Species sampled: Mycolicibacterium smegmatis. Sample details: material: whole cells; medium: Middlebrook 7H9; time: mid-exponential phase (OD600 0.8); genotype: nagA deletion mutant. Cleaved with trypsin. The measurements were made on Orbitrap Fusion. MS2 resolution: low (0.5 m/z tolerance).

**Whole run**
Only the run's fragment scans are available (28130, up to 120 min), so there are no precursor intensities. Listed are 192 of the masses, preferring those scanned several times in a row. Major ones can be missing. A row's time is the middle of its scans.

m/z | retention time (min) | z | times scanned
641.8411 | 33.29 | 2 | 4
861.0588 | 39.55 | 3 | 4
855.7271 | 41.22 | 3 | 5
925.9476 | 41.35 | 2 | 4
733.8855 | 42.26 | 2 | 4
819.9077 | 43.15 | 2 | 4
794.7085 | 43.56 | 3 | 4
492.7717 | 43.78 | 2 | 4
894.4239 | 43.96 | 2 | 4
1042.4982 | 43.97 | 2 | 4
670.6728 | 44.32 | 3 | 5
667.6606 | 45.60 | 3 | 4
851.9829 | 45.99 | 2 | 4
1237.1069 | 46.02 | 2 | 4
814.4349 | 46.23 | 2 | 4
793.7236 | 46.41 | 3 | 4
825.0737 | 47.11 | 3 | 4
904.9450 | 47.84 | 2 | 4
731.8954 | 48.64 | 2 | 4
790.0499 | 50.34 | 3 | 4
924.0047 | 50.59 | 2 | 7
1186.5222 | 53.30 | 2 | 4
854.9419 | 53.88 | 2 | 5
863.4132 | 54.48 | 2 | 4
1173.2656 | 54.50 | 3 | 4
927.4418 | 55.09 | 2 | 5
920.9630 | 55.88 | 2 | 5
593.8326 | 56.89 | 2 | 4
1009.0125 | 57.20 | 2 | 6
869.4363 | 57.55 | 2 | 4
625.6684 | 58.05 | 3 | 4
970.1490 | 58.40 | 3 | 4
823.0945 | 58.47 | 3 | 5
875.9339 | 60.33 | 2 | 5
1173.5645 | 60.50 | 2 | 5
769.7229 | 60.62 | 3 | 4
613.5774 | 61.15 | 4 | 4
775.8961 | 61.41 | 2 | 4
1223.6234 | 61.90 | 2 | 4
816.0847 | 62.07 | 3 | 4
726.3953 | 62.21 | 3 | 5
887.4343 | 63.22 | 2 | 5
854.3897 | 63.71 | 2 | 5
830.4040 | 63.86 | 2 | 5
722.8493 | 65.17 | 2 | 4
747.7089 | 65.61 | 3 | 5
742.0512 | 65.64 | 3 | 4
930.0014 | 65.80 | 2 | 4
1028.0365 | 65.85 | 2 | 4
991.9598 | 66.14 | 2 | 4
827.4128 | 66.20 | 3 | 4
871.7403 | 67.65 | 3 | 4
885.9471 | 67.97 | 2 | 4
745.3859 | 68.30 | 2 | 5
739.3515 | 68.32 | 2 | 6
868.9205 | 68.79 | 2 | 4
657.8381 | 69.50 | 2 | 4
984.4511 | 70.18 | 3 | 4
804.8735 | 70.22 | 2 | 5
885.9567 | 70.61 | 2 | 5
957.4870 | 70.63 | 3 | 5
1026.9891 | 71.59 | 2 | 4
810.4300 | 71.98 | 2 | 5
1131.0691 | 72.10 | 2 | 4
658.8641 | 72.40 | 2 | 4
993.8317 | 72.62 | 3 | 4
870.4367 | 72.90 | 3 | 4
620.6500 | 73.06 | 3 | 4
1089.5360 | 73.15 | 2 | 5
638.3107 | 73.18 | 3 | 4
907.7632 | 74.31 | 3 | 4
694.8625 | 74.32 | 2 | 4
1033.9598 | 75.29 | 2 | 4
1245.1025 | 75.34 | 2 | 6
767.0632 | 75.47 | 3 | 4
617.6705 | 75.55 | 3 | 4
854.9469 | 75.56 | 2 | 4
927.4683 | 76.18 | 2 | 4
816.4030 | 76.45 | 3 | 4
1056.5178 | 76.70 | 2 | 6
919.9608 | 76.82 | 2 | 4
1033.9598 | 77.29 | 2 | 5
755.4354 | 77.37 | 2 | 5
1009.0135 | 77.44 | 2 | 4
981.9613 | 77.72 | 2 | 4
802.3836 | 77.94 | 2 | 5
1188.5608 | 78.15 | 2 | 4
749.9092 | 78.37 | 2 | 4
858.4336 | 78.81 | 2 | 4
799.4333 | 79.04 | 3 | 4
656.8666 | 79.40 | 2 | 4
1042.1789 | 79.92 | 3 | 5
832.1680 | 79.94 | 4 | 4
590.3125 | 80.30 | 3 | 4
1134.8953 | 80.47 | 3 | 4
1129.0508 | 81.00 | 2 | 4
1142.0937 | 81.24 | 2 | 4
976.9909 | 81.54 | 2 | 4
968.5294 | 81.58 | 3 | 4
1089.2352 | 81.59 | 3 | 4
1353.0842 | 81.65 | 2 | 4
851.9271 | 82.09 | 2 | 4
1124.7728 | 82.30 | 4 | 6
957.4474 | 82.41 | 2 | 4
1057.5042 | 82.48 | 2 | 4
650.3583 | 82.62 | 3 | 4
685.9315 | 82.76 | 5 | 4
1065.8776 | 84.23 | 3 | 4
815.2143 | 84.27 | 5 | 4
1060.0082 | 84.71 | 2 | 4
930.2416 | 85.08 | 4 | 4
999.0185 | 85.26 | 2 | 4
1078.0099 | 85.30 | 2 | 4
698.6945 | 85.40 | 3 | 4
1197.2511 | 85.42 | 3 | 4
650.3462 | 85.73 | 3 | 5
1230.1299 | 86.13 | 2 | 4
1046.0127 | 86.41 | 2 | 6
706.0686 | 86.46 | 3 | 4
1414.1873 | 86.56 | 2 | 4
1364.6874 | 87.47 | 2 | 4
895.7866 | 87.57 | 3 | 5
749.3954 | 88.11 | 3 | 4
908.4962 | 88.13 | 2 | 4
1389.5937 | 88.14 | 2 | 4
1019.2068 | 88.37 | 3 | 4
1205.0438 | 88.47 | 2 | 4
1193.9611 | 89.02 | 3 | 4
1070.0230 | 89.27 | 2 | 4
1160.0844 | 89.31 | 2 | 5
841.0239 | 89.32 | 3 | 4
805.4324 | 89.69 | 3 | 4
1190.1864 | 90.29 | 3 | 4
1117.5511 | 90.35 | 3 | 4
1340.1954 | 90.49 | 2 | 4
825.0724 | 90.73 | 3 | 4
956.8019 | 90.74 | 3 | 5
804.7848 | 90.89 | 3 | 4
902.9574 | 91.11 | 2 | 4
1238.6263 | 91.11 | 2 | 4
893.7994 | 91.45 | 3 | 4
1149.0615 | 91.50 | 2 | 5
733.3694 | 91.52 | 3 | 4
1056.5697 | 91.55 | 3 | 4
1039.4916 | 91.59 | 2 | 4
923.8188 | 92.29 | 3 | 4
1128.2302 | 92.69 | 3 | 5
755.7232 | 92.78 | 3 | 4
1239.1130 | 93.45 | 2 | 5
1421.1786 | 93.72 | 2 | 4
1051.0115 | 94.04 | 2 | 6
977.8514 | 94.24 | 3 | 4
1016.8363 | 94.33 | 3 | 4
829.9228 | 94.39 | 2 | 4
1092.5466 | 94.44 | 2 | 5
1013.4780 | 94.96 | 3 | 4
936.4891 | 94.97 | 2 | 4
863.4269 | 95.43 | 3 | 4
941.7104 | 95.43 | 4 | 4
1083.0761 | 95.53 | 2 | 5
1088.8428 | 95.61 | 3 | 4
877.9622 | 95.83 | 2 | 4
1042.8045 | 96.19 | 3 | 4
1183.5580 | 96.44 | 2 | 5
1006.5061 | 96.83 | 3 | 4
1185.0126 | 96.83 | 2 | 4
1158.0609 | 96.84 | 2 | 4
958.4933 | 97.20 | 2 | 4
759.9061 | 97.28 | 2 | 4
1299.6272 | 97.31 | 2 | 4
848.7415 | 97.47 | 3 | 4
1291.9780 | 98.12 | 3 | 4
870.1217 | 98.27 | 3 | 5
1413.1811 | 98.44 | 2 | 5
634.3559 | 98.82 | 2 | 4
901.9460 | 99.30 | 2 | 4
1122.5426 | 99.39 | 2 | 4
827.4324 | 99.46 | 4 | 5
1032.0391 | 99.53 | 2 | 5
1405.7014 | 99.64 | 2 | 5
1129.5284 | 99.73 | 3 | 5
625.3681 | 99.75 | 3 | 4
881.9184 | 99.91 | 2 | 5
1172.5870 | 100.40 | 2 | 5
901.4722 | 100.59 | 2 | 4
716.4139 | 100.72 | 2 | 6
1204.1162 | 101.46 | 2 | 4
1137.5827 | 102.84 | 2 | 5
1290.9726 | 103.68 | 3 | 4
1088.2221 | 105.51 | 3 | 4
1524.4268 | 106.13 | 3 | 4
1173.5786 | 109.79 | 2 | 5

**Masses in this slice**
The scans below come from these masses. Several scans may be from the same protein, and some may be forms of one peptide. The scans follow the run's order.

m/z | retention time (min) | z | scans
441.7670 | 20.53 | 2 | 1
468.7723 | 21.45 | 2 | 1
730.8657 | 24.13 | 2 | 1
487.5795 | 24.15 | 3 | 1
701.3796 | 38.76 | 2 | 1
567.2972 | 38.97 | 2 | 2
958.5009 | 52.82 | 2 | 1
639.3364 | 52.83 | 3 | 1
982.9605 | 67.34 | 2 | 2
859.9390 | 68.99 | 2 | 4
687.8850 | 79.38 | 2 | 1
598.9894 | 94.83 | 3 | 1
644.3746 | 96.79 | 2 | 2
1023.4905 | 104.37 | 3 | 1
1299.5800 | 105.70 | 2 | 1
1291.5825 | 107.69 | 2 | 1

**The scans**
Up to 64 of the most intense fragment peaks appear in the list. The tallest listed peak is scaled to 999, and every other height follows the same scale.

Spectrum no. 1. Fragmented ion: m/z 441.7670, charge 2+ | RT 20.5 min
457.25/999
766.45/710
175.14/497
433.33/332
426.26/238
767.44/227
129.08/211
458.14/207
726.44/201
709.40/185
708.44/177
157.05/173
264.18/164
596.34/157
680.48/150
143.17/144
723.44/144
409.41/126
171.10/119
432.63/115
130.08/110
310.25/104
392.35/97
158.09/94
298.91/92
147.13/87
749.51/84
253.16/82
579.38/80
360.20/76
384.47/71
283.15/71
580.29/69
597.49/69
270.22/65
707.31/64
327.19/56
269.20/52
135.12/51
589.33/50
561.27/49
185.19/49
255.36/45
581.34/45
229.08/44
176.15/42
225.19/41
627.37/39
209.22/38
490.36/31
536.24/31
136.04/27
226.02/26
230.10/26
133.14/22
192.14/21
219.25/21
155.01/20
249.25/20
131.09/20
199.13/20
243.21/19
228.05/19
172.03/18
Peptide: VGLRPGQR - 99%
Identified fragments: 129.08 -> a2, 157.05 -> b2, 175.14 -> y1, 229.08 -> y4 2+, 270.22 -> b3, 360.20 -> y3, 392.35 -> y7 2+, 426.26 -> b4, 432.63 -> precursor-H2O 2+, 457.25 -> y4, 458.14 -> y4 isotope, 596.34 -> y5-NH3, 597.49 -> y5-NH3 isotope, 708.44 -> b7, 709.40 -> y6-NH3, 726.44 -> y6, 766.45 -> y7-NH3, 767.44 -> y7-NH3 isotope

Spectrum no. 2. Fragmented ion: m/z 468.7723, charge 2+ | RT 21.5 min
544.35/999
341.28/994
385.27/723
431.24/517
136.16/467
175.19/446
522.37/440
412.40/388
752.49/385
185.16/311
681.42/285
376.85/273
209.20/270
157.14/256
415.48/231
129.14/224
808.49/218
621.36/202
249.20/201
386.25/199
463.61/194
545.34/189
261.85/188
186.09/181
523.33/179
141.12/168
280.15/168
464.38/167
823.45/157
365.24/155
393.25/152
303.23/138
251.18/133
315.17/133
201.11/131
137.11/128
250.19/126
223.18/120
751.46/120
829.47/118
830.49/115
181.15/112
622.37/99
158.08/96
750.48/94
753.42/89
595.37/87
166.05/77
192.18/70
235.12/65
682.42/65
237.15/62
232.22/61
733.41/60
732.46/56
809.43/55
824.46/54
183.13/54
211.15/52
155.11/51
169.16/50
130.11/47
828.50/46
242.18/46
Peptide: IAAHLQAGR - 99%
Identified fragments: 157.14 -> a2 or y1-H2O, 175.19 -> y1, 185.16 -> b2, 232.22 -> y2, 303.23 -> y3, 341.28 -> y6 2+, 365.24 -> a4, 376.85 -> y7 2+, 393.25 -> b4, 412.40 -> y8 2+, 431.24 -> y4, 544.35 -> y5, 545.34 -> y5 isotope, 681.42 -> y6, 682.42 -> y6 isotope, 752.49 -> y7, 753.42 -> y7 isotope, 823.45 -> y8, 824.46 -> y8 isotope

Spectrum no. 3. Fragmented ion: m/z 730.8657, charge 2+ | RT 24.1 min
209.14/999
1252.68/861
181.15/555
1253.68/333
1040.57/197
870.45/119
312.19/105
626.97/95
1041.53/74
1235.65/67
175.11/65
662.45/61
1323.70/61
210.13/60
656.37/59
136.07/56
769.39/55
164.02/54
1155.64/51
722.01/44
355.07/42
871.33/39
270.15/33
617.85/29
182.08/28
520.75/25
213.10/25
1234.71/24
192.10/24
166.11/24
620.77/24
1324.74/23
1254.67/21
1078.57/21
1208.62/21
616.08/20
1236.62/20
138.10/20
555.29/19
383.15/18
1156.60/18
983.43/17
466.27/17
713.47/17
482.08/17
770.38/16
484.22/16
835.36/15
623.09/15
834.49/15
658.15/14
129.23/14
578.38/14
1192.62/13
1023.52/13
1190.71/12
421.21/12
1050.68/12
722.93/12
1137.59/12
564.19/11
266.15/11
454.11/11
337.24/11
Peptide: HAPDGLTITNEHR - 99%
Identified fragments: 175.11 -> y1, 181.15 -> a2, 192.10 -> b2-NH3, 209.14 -> b2, 312.19 -> y2, 421.21 -> b4, 520.75 -> y9 2+, 555.29 -> y4, 617.85 -> y11-H2O 2+, 626.97 -> y11 2+, 656.37 -> y5, 662.45 -> y12 2+, 722.01 -> precursor-H2O 2+, 769.39 -> y6, 770.38 -> y6 isotope, 870.45 -> y7, 871.33 -> y7 isotope, 1040.57 -> y9, 1041.53 -> y9 isotope, 1155.64 -> y10, 1156.60 -> y10 isotope, 1234.71 -> y11-H2O, 1235.65 -> y11-NH3, 1236.62 -> y11-NH3 isotope, 1252.68 -> y11, 1253.68 -> y11 isotope, 1323.70 -> y12, 1324.74 -> y12 isotope

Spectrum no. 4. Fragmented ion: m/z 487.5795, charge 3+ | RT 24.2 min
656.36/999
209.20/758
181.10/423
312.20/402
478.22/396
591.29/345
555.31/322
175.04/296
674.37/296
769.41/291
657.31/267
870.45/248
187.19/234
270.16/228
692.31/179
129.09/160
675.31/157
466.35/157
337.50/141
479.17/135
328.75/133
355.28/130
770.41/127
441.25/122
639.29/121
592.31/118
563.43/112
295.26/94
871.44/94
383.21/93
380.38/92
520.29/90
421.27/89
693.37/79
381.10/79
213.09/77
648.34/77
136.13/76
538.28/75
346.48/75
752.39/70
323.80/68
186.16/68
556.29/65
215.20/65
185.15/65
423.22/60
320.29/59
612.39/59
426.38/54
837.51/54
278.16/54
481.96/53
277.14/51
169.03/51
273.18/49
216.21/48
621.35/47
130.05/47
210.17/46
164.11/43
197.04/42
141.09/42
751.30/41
The same neutral mass as scan 3, in a different charge state and at about the same time. The peaks in common include that scan's b2, b4, y1, y2, y4, y5, y6 and y7.
Peptide: HAPDGLTITNEHR - 99%
Identified fragments: 175.04 -> y1, 181.10 -> a2, 209.20 -> b2, 295.26 -> y2-NH3, 312.20 -> y2, 328.75 -> y5 2+ or y8 3+, 421.27 -> b4, 423.22 -> y3-H2O, 441.25 -> y3, 478.22 -> b5, 479.17 -> b5 isotope, 538.28 -> y4-NH3, 555.31 -> y4, 556.29 -> y4 isotope, 591.29 -> b6, 592.31 -> b6 isotope, 639.29 -> y5-NH3, 656.36 -> y5, 657.31 -> y5 isotope, 674.37 -> b7-H2O, 675.31 -> b7-H2O isotope, 692.31 -> b7, 693.37 -> b7 isotope, 752.39 -> y6-NH3, 769.41 -> y6, 770.41 -> y6 isotope, 870.45 -> y7, 871.44 -> y7 isotope

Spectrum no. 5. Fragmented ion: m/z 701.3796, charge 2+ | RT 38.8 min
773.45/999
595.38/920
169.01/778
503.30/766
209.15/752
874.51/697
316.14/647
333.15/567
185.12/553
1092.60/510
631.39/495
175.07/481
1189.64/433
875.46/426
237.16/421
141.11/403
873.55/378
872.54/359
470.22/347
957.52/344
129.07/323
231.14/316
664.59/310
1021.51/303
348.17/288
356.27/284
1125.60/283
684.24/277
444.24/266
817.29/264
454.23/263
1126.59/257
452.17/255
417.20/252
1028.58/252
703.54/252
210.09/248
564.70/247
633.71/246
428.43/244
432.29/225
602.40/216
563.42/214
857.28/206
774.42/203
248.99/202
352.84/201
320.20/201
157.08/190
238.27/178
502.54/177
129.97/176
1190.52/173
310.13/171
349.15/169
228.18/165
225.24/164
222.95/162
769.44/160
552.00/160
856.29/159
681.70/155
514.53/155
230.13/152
Peptide: VIPAM[+15.9949]TAAQAVASR - 99%
Identified fragments: 157.08 -> y1-H2O, 175.07 -> y1, 185.12 -> a2, 310.13 -> b3, 333.15 -> y3, 432.29 -> y4, 503.30 -> y5, 595.38 -> y12 2+, 631.39 -> y6, 773.45 -> y8, 774.42 -> y8 isotope, 874.51 -> y9, 875.46 -> y9 isotope, 1021.51 -> y10, 1092.60 -> y11, 1189.64 -> y12, 1190.52 -> y12 isotope

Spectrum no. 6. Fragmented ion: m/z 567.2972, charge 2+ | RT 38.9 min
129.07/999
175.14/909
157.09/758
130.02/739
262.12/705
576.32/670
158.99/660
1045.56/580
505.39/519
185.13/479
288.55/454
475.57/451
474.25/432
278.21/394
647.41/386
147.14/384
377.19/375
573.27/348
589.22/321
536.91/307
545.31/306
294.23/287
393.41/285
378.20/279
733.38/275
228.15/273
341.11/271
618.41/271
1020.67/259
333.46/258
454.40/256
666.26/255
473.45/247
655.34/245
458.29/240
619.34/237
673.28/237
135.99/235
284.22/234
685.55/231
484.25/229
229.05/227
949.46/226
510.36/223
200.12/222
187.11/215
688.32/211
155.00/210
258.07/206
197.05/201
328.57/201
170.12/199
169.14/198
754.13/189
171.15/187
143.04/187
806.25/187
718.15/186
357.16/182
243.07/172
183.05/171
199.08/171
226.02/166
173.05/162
Peptide: LADTDAAVVMK - 99%
Identified fragments: 129.07 -> y1-H2O, 147.14 -> y1, 157.09 -> a2, 185.13 -> b2, 278.21 -> y2, 377.19 -> y3, 458.29 -> y4-H2O, 475.57 -> y9 2+, 618.41 -> y6, 733.38 -> y7, 949.46 -> y9

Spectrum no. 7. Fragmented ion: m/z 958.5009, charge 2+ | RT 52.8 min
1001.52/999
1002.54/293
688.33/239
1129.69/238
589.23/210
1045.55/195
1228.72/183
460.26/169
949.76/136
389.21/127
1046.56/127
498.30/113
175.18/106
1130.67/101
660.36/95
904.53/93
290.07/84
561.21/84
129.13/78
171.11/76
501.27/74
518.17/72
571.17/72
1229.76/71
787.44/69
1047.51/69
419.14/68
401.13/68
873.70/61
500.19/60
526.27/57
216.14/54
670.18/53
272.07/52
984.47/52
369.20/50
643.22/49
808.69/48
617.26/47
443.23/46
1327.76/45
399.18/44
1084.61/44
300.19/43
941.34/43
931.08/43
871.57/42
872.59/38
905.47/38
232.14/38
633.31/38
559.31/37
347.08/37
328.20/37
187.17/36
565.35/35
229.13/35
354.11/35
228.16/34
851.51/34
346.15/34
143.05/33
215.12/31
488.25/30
Peptide: AVEC[+57.0215]EVVKPPFVTPSTR - 99%
Identified fragments: 143.05 -> a2, 171.11 -> b2, 175.18 -> y1, 272.07 -> a3, 300.19 -> b3, 346.15 -> y3-NH3, 460.26 -> y4 or b4, 501.27 -> y9 2+, 561.21 -> y5 or a5, 565.35 -> y10 2+, 571.17 -> b5-H2O, 589.23 -> b5, 660.36 -> y6, 688.33 -> b6, 787.44 -> b7, 904.53 -> y8, 905.47 -> y8 isotope, 949.76 -> precursor-H2O 2+, 1001.52 -> y9, 1002.54 -> y9 isotope, 1129.69 -> y10, 1130.67 -> y10 isotope, 1228.72 -> y11, 1229.76 -> y11 isotope

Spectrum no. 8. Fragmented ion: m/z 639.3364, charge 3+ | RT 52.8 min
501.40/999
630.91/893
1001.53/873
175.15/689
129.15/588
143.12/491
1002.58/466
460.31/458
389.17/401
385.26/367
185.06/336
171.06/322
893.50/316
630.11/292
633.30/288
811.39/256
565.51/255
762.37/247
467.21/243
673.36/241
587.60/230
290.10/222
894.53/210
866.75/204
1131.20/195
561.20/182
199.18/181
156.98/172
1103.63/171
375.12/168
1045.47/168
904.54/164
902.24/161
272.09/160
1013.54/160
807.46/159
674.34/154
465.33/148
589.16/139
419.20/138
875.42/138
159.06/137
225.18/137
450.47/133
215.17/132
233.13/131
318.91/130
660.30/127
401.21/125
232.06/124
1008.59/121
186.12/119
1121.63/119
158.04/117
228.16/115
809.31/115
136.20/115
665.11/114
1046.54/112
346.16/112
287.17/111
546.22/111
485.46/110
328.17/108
Same neutral mass as scan 7, in a different charge state and at about the same time. The peaks in common include that scan's b2, b5, y1, y8, y9, y9 2+ and y10 2+.
Peptide: AVEC[+57.0215]EVVKPPFVTPSTR - 99%
Identified fragments: 143.12 -> a2, 171.06 -> b2, 175.15 -> y1, 346.16 -> y3-NH3, 460.31 -> y4, 501.40 -> y9 2+, 561.20 -> y5 or a5, 565.51 -> y10 2+, 589.16 -> b5, 660.30 -> y6 or a6, 807.46 -> y7, 904.54 -> y8, 1001.53 -> y9, 1002.58 -> y9 isotope

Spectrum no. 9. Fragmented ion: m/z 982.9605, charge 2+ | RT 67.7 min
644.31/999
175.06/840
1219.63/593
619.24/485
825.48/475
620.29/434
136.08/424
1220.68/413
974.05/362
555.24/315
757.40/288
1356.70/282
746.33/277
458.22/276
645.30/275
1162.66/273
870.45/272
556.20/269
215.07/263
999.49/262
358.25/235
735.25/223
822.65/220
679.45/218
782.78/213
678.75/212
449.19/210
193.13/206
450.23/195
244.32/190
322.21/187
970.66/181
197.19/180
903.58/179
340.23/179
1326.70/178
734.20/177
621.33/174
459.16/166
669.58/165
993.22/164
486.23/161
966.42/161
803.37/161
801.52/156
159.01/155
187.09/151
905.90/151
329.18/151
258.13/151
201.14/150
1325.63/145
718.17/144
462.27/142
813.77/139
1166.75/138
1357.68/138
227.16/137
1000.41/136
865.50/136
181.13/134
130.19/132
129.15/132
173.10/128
Peptide: TGYTGEHGYELLPAWDR - 99%
Identified fragments: 136.08 -> imm. Y, 175.06 -> y1, 322.21 -> b3, 458.22 -> y3-H2O, 462.27 -> b5-H2O, 644.31 -> y5, 645.30 -> y5 isotope, 678.75 -> y11 2+, 746.33 -> b7, 757.40 -> y6, 803.37 -> b8, 822.65 -> y14 2+, 870.45 -> y7, 966.42 -> b9, 974.05 -> precursor-H2O 2+, 999.49 -> y8, 1000.41 -> y8 isotope, 1162.66 -> y9, 1219.63 -> y10, 1220.68 -> y10 isotope, 1356.70 -> y11, 1357.68 -> y11 isotope

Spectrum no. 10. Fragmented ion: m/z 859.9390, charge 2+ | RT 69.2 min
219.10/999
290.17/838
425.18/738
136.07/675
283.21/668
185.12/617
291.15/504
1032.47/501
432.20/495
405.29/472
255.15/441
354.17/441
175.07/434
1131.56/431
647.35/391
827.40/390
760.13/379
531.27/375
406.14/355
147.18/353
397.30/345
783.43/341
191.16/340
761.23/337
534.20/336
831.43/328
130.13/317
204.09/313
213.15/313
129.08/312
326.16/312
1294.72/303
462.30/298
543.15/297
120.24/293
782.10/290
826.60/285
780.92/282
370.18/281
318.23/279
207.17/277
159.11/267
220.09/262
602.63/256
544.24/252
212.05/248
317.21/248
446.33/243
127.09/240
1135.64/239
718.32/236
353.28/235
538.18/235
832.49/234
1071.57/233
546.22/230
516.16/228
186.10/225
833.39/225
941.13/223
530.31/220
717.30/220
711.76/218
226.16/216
Peptide: GPGAAAYVNSALTNDLGK - 99%
Identified fragments: 127.09 -> a2, 129.08 -> y1-H2O, 136.07 -> imm. Y, 147.18 -> y1, 204.09 -> y2, 212.05 -> b3, 255.15 -> a4, 283.21 -> b4, 317.21 -> y3, 326.16 -> a5, 354.17 -> b5, 425.18 -> b6, 432.20 -> y4, 546.22 -> y5, 647.35 -> y6, 831.43 -> y8, 1032.47 -> y10, 1131.56 -> y11, 1294.72 -> y12

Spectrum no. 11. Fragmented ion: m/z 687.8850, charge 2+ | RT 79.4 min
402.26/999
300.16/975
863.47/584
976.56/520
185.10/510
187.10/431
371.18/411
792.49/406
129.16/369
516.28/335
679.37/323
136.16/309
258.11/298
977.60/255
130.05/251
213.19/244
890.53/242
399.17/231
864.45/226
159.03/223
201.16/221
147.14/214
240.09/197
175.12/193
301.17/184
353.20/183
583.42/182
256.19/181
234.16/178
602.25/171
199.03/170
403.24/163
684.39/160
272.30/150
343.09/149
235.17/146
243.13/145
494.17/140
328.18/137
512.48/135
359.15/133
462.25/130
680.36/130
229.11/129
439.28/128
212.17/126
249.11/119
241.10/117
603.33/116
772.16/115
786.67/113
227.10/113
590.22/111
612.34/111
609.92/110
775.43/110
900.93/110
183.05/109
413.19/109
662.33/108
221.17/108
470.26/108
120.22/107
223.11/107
Peptide: ADLVLAIYNPASK - 99%
Identified fragments: 129.16 -> y1-H2O, 136.16 -> imm. Y, 147.14 -> y1, 159.03 -> a2, 187.10 -> b2, 234.16 -> y2, 300.16 -> b3, 399.17 -> b4, 402.26 -> y4, 403.24 -> y4 isotope, 516.28 -> y5, 583.42 -> b6, 662.33 -> y6-NH3, 679.37 -> y6, 680.36 -> y6 isotope, 775.43 -> y7-NH3, 792.49 -> y7, 863.47 -> y8, 864.45 -> y8 isotope, 976.56 -> y9, 977.60 -> y9 isotope

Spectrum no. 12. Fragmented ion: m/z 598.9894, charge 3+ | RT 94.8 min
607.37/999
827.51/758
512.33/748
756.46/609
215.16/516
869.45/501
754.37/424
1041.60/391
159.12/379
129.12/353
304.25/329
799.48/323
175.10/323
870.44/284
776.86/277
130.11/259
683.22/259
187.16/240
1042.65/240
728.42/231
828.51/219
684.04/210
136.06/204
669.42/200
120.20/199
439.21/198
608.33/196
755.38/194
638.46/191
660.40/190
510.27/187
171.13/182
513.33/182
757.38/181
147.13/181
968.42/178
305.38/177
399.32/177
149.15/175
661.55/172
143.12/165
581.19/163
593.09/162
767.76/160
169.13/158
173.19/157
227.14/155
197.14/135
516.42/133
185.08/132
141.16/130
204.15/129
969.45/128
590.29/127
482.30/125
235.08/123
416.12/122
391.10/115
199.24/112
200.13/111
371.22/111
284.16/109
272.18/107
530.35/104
Peptide: RLELPFAVDFPATYR - 99%
Identified fragments: 120.20 -> imm. F, 129.12 -> a1, 136.06 -> imm. Y, 175.10 -> y1, 304.25 -> y5 2+, 371.22 -> a3, 399.32 -> b3, 439.21 -> y3, 510.27 -> y4, 512.33 -> b4, 513.33 -> b4 isotope, 590.29 -> y5-NH3, 607.37 -> y5, 608.33 -> y5 isotope, 754.37 -> y6, 755.38 -> y6 isotope, 756.46 -> b6, 757.38 -> b6 isotope, 827.51 -> b7, 828.51 -> b7 isotope, 869.45 -> y7, 870.44 -> y7 isotope, 968.42 -> y8, 969.45 -> y8 isotope, 1041.60 -> b9, 1042.65 -> b9 isotope

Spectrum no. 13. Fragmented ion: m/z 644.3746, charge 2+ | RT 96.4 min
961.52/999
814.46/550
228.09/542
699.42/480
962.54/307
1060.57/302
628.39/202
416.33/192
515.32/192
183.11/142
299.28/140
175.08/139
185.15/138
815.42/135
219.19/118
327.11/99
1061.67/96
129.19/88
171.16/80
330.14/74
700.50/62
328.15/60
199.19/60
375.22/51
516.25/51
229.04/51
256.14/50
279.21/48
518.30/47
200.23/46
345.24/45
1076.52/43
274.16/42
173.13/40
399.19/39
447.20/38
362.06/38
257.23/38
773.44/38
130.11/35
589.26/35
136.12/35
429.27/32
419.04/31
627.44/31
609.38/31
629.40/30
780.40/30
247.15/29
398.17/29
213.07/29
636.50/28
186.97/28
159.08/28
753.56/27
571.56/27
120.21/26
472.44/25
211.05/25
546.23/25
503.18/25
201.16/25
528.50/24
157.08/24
Peptide: AGVVFDALVAAVR - 99%
Identified fragments: 129.19 -> b2, 157.08 -> y1-H2O, 175.08 -> y1, 228.09 -> b3, 256.14 -> y2-H2O, 274.16 -> y2, 299.28 -> a4, 327.11 -> b4, 345.24 -> y3, 416.33 -> y4, 515.32 -> y5, 516.25 -> y5 isotope, 589.26 -> b6, 628.39 -> y6, 629.40 -> y6 isotope, 699.42 -> y7, 700.50 -> y7 isotope, 773.44 -> b8, 814.46 -> y8, 815.42 -> y8 isotope, 961.52 -> y9, 962.54 -> y9 isotope, 1060.57 -> y10, 1061.67 -> y10 isotope

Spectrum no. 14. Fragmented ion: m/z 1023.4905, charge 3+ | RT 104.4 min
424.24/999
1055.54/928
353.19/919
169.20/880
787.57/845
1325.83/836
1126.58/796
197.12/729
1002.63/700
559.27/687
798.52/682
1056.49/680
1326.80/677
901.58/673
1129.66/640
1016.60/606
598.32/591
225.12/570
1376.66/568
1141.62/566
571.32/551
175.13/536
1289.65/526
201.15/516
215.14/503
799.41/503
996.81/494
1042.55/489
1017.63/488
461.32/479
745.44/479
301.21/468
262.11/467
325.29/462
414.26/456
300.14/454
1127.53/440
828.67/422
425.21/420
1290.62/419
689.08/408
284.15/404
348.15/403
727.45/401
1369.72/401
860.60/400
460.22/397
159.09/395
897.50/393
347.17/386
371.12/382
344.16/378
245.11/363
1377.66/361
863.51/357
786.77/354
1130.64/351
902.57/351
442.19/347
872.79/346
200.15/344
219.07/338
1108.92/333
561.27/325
Peptide: ELGAAFAEFGGWLM[+15.9949]PVSYAGTVAEHNATR - 99%
Identified fragments: 159.09 -> imm. W, 175.13 -> y1, 215.14 -> a2, 225.12 -> b2-H2O, 300.14 -> b3, 347.17 -> y3, 371.12 -> b4, 424.24 -> b5-H2O, 442.19 -> b5, 461.32 -> y4, 571.32 -> b6-H2O, 598.32 -> y5, 727.45 -> y6, 786.77 -> y15 2+, 798.52 -> y7, 860.60 -> y16 2+, 897.50 -> y8, 1055.54 -> y10, 1056.49 -> y10 isotope, 1126.58 -> y11, 1127.53 -> y11 isotope, 1289.65 -> y12, 1290.62 -> y12 isotope, 1376.66 -> y13, 1377.66 -> y13 isotope

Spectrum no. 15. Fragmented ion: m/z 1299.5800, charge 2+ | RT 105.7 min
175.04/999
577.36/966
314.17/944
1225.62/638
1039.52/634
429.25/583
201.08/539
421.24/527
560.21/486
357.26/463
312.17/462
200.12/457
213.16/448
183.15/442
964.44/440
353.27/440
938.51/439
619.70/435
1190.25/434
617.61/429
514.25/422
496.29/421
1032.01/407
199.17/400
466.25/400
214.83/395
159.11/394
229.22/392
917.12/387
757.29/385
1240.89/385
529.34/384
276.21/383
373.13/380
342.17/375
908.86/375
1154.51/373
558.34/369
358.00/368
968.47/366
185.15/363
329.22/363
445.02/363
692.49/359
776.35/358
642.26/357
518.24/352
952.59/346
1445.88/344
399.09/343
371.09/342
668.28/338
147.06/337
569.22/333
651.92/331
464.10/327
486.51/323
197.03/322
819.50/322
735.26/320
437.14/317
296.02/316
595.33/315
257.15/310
Peptide: LGLPTDMDYM[+15.9949]GYADAEFDGVFVR - 55%; or LGLPTDM[+15.9949]DYMGYADAEFDGVFVR - 35%
The site of the modification is ambiguous.
Identified fragments (first sequence): 175.04 -> y1, 421.24 -> y3, 577.36 -> y5, 692.49 -> y6, 968.47 -> y8, 1039.52 -> y9, 1154.51 -> y10, 1225.62 -> y11

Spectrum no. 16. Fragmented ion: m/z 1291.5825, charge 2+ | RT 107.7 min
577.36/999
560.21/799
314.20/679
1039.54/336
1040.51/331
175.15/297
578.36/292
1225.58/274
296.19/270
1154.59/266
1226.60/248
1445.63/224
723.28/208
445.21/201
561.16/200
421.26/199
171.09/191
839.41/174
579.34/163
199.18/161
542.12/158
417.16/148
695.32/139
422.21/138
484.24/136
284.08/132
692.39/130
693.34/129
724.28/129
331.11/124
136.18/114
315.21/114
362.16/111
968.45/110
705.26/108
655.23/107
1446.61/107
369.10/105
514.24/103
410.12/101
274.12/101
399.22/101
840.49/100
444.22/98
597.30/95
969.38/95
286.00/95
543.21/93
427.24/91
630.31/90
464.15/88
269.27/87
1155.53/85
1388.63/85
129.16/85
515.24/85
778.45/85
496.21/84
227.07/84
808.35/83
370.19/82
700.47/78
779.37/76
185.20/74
Peptide: LGLPTDMDYMGYADAEFDGVFVR - 99%
Identified fragments: 136.18 -> imm. Y, 171.09 -> b2, 175.15 -> y1, 274.12 -> y2, 284.08 -> b3, 421.26 -> y3, 577.36 -> y5, 578.36 -> y5 isotope, 597.30 -> b6, 692.39 -> y6, 700.47 -> a7, 723.28 -> y13 2+, 839.41 -> y7, 840.49 -> y7 isotope, 968.45 -> y8, 1039.54 -> y9, 1154.59 -> y10, 1155.53 -> y10 isotope, 1225.58 -> y11, 1226.60 -> y11 isotope, 1388.63 -> y12, 1445.63 -> y13, 1446.61 -> y13 isotope

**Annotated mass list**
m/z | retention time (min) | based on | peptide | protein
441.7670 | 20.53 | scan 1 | VGLRPGQR | Cobalamin biosynthesis protein cobIJ (A0QZ26)
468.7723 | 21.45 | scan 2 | IAAHLQAGR | Cobalamin biosynthesis protein cobIJ (A0QZ26)
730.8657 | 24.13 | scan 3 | HAPDGLTITNEHR | gcvT
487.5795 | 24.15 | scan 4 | HAPDGLTITNEHR | gcvT
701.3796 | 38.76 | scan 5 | VIPAM[+15.9949]TAAQAVASR | Cobalamin biosynthesis protein cobIJ (A0QZ26)
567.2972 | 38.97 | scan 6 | LADTDAAVVMK | Cobalamin biosynthesis protein cobIJ (A0QZ26)
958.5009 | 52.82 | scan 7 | AVEC[+57.0215]EVVKPPFVTPSTR | gcvT
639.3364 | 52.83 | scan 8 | AVEC[+57.0215]EVVKPPFVTPSTR | gcvT
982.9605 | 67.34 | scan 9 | TGYTGEHGYELLPAWDR | gcvT
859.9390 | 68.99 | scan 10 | GPGAAAYVNSALTNDLGK | gcvT
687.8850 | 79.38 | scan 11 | ADLVLAIYNPASK | Cobalamin biosynthesis protein cobIJ (A0QZ26)
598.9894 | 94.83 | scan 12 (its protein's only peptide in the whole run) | RLELPFAVDFPATYR | Anthranilate synthase component I (A0R0V8) (rests on one peptide)
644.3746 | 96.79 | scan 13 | AGVVFDALVAAVR | gcvT
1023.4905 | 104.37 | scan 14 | ELGAAFAEFGGWLM[+15.9949]PVSYAGTVAEHNATR | gcvT
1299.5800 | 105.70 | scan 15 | LGLPTDMDYM[+15.9949]GYADAEFDGVFVR (site uncertain) | gcvT
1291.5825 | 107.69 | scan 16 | LGLPTDMDYMGYADAEFDGVFVR | gcvT

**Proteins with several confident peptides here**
- Scans 1, 2, 5, 6 and 11: 5 peptides of Cobalamin biosynthesis protein cobIJ (MSMEG_3873, A0QZ26). These scans cover residues 95-103, 175-185, 291-298, 355-368 and 402-414 of its 503 residues.
- Scans 3, 4, 7, 8, 9, 10, 13, 14, 15 and 16: 7 peptides of Aminomethyltransferase (gcvT, I7GD70). These scans cover residues 16-44, 62-79, 130-142, 161-183, 187-216 and 349-365 of its 365 residues.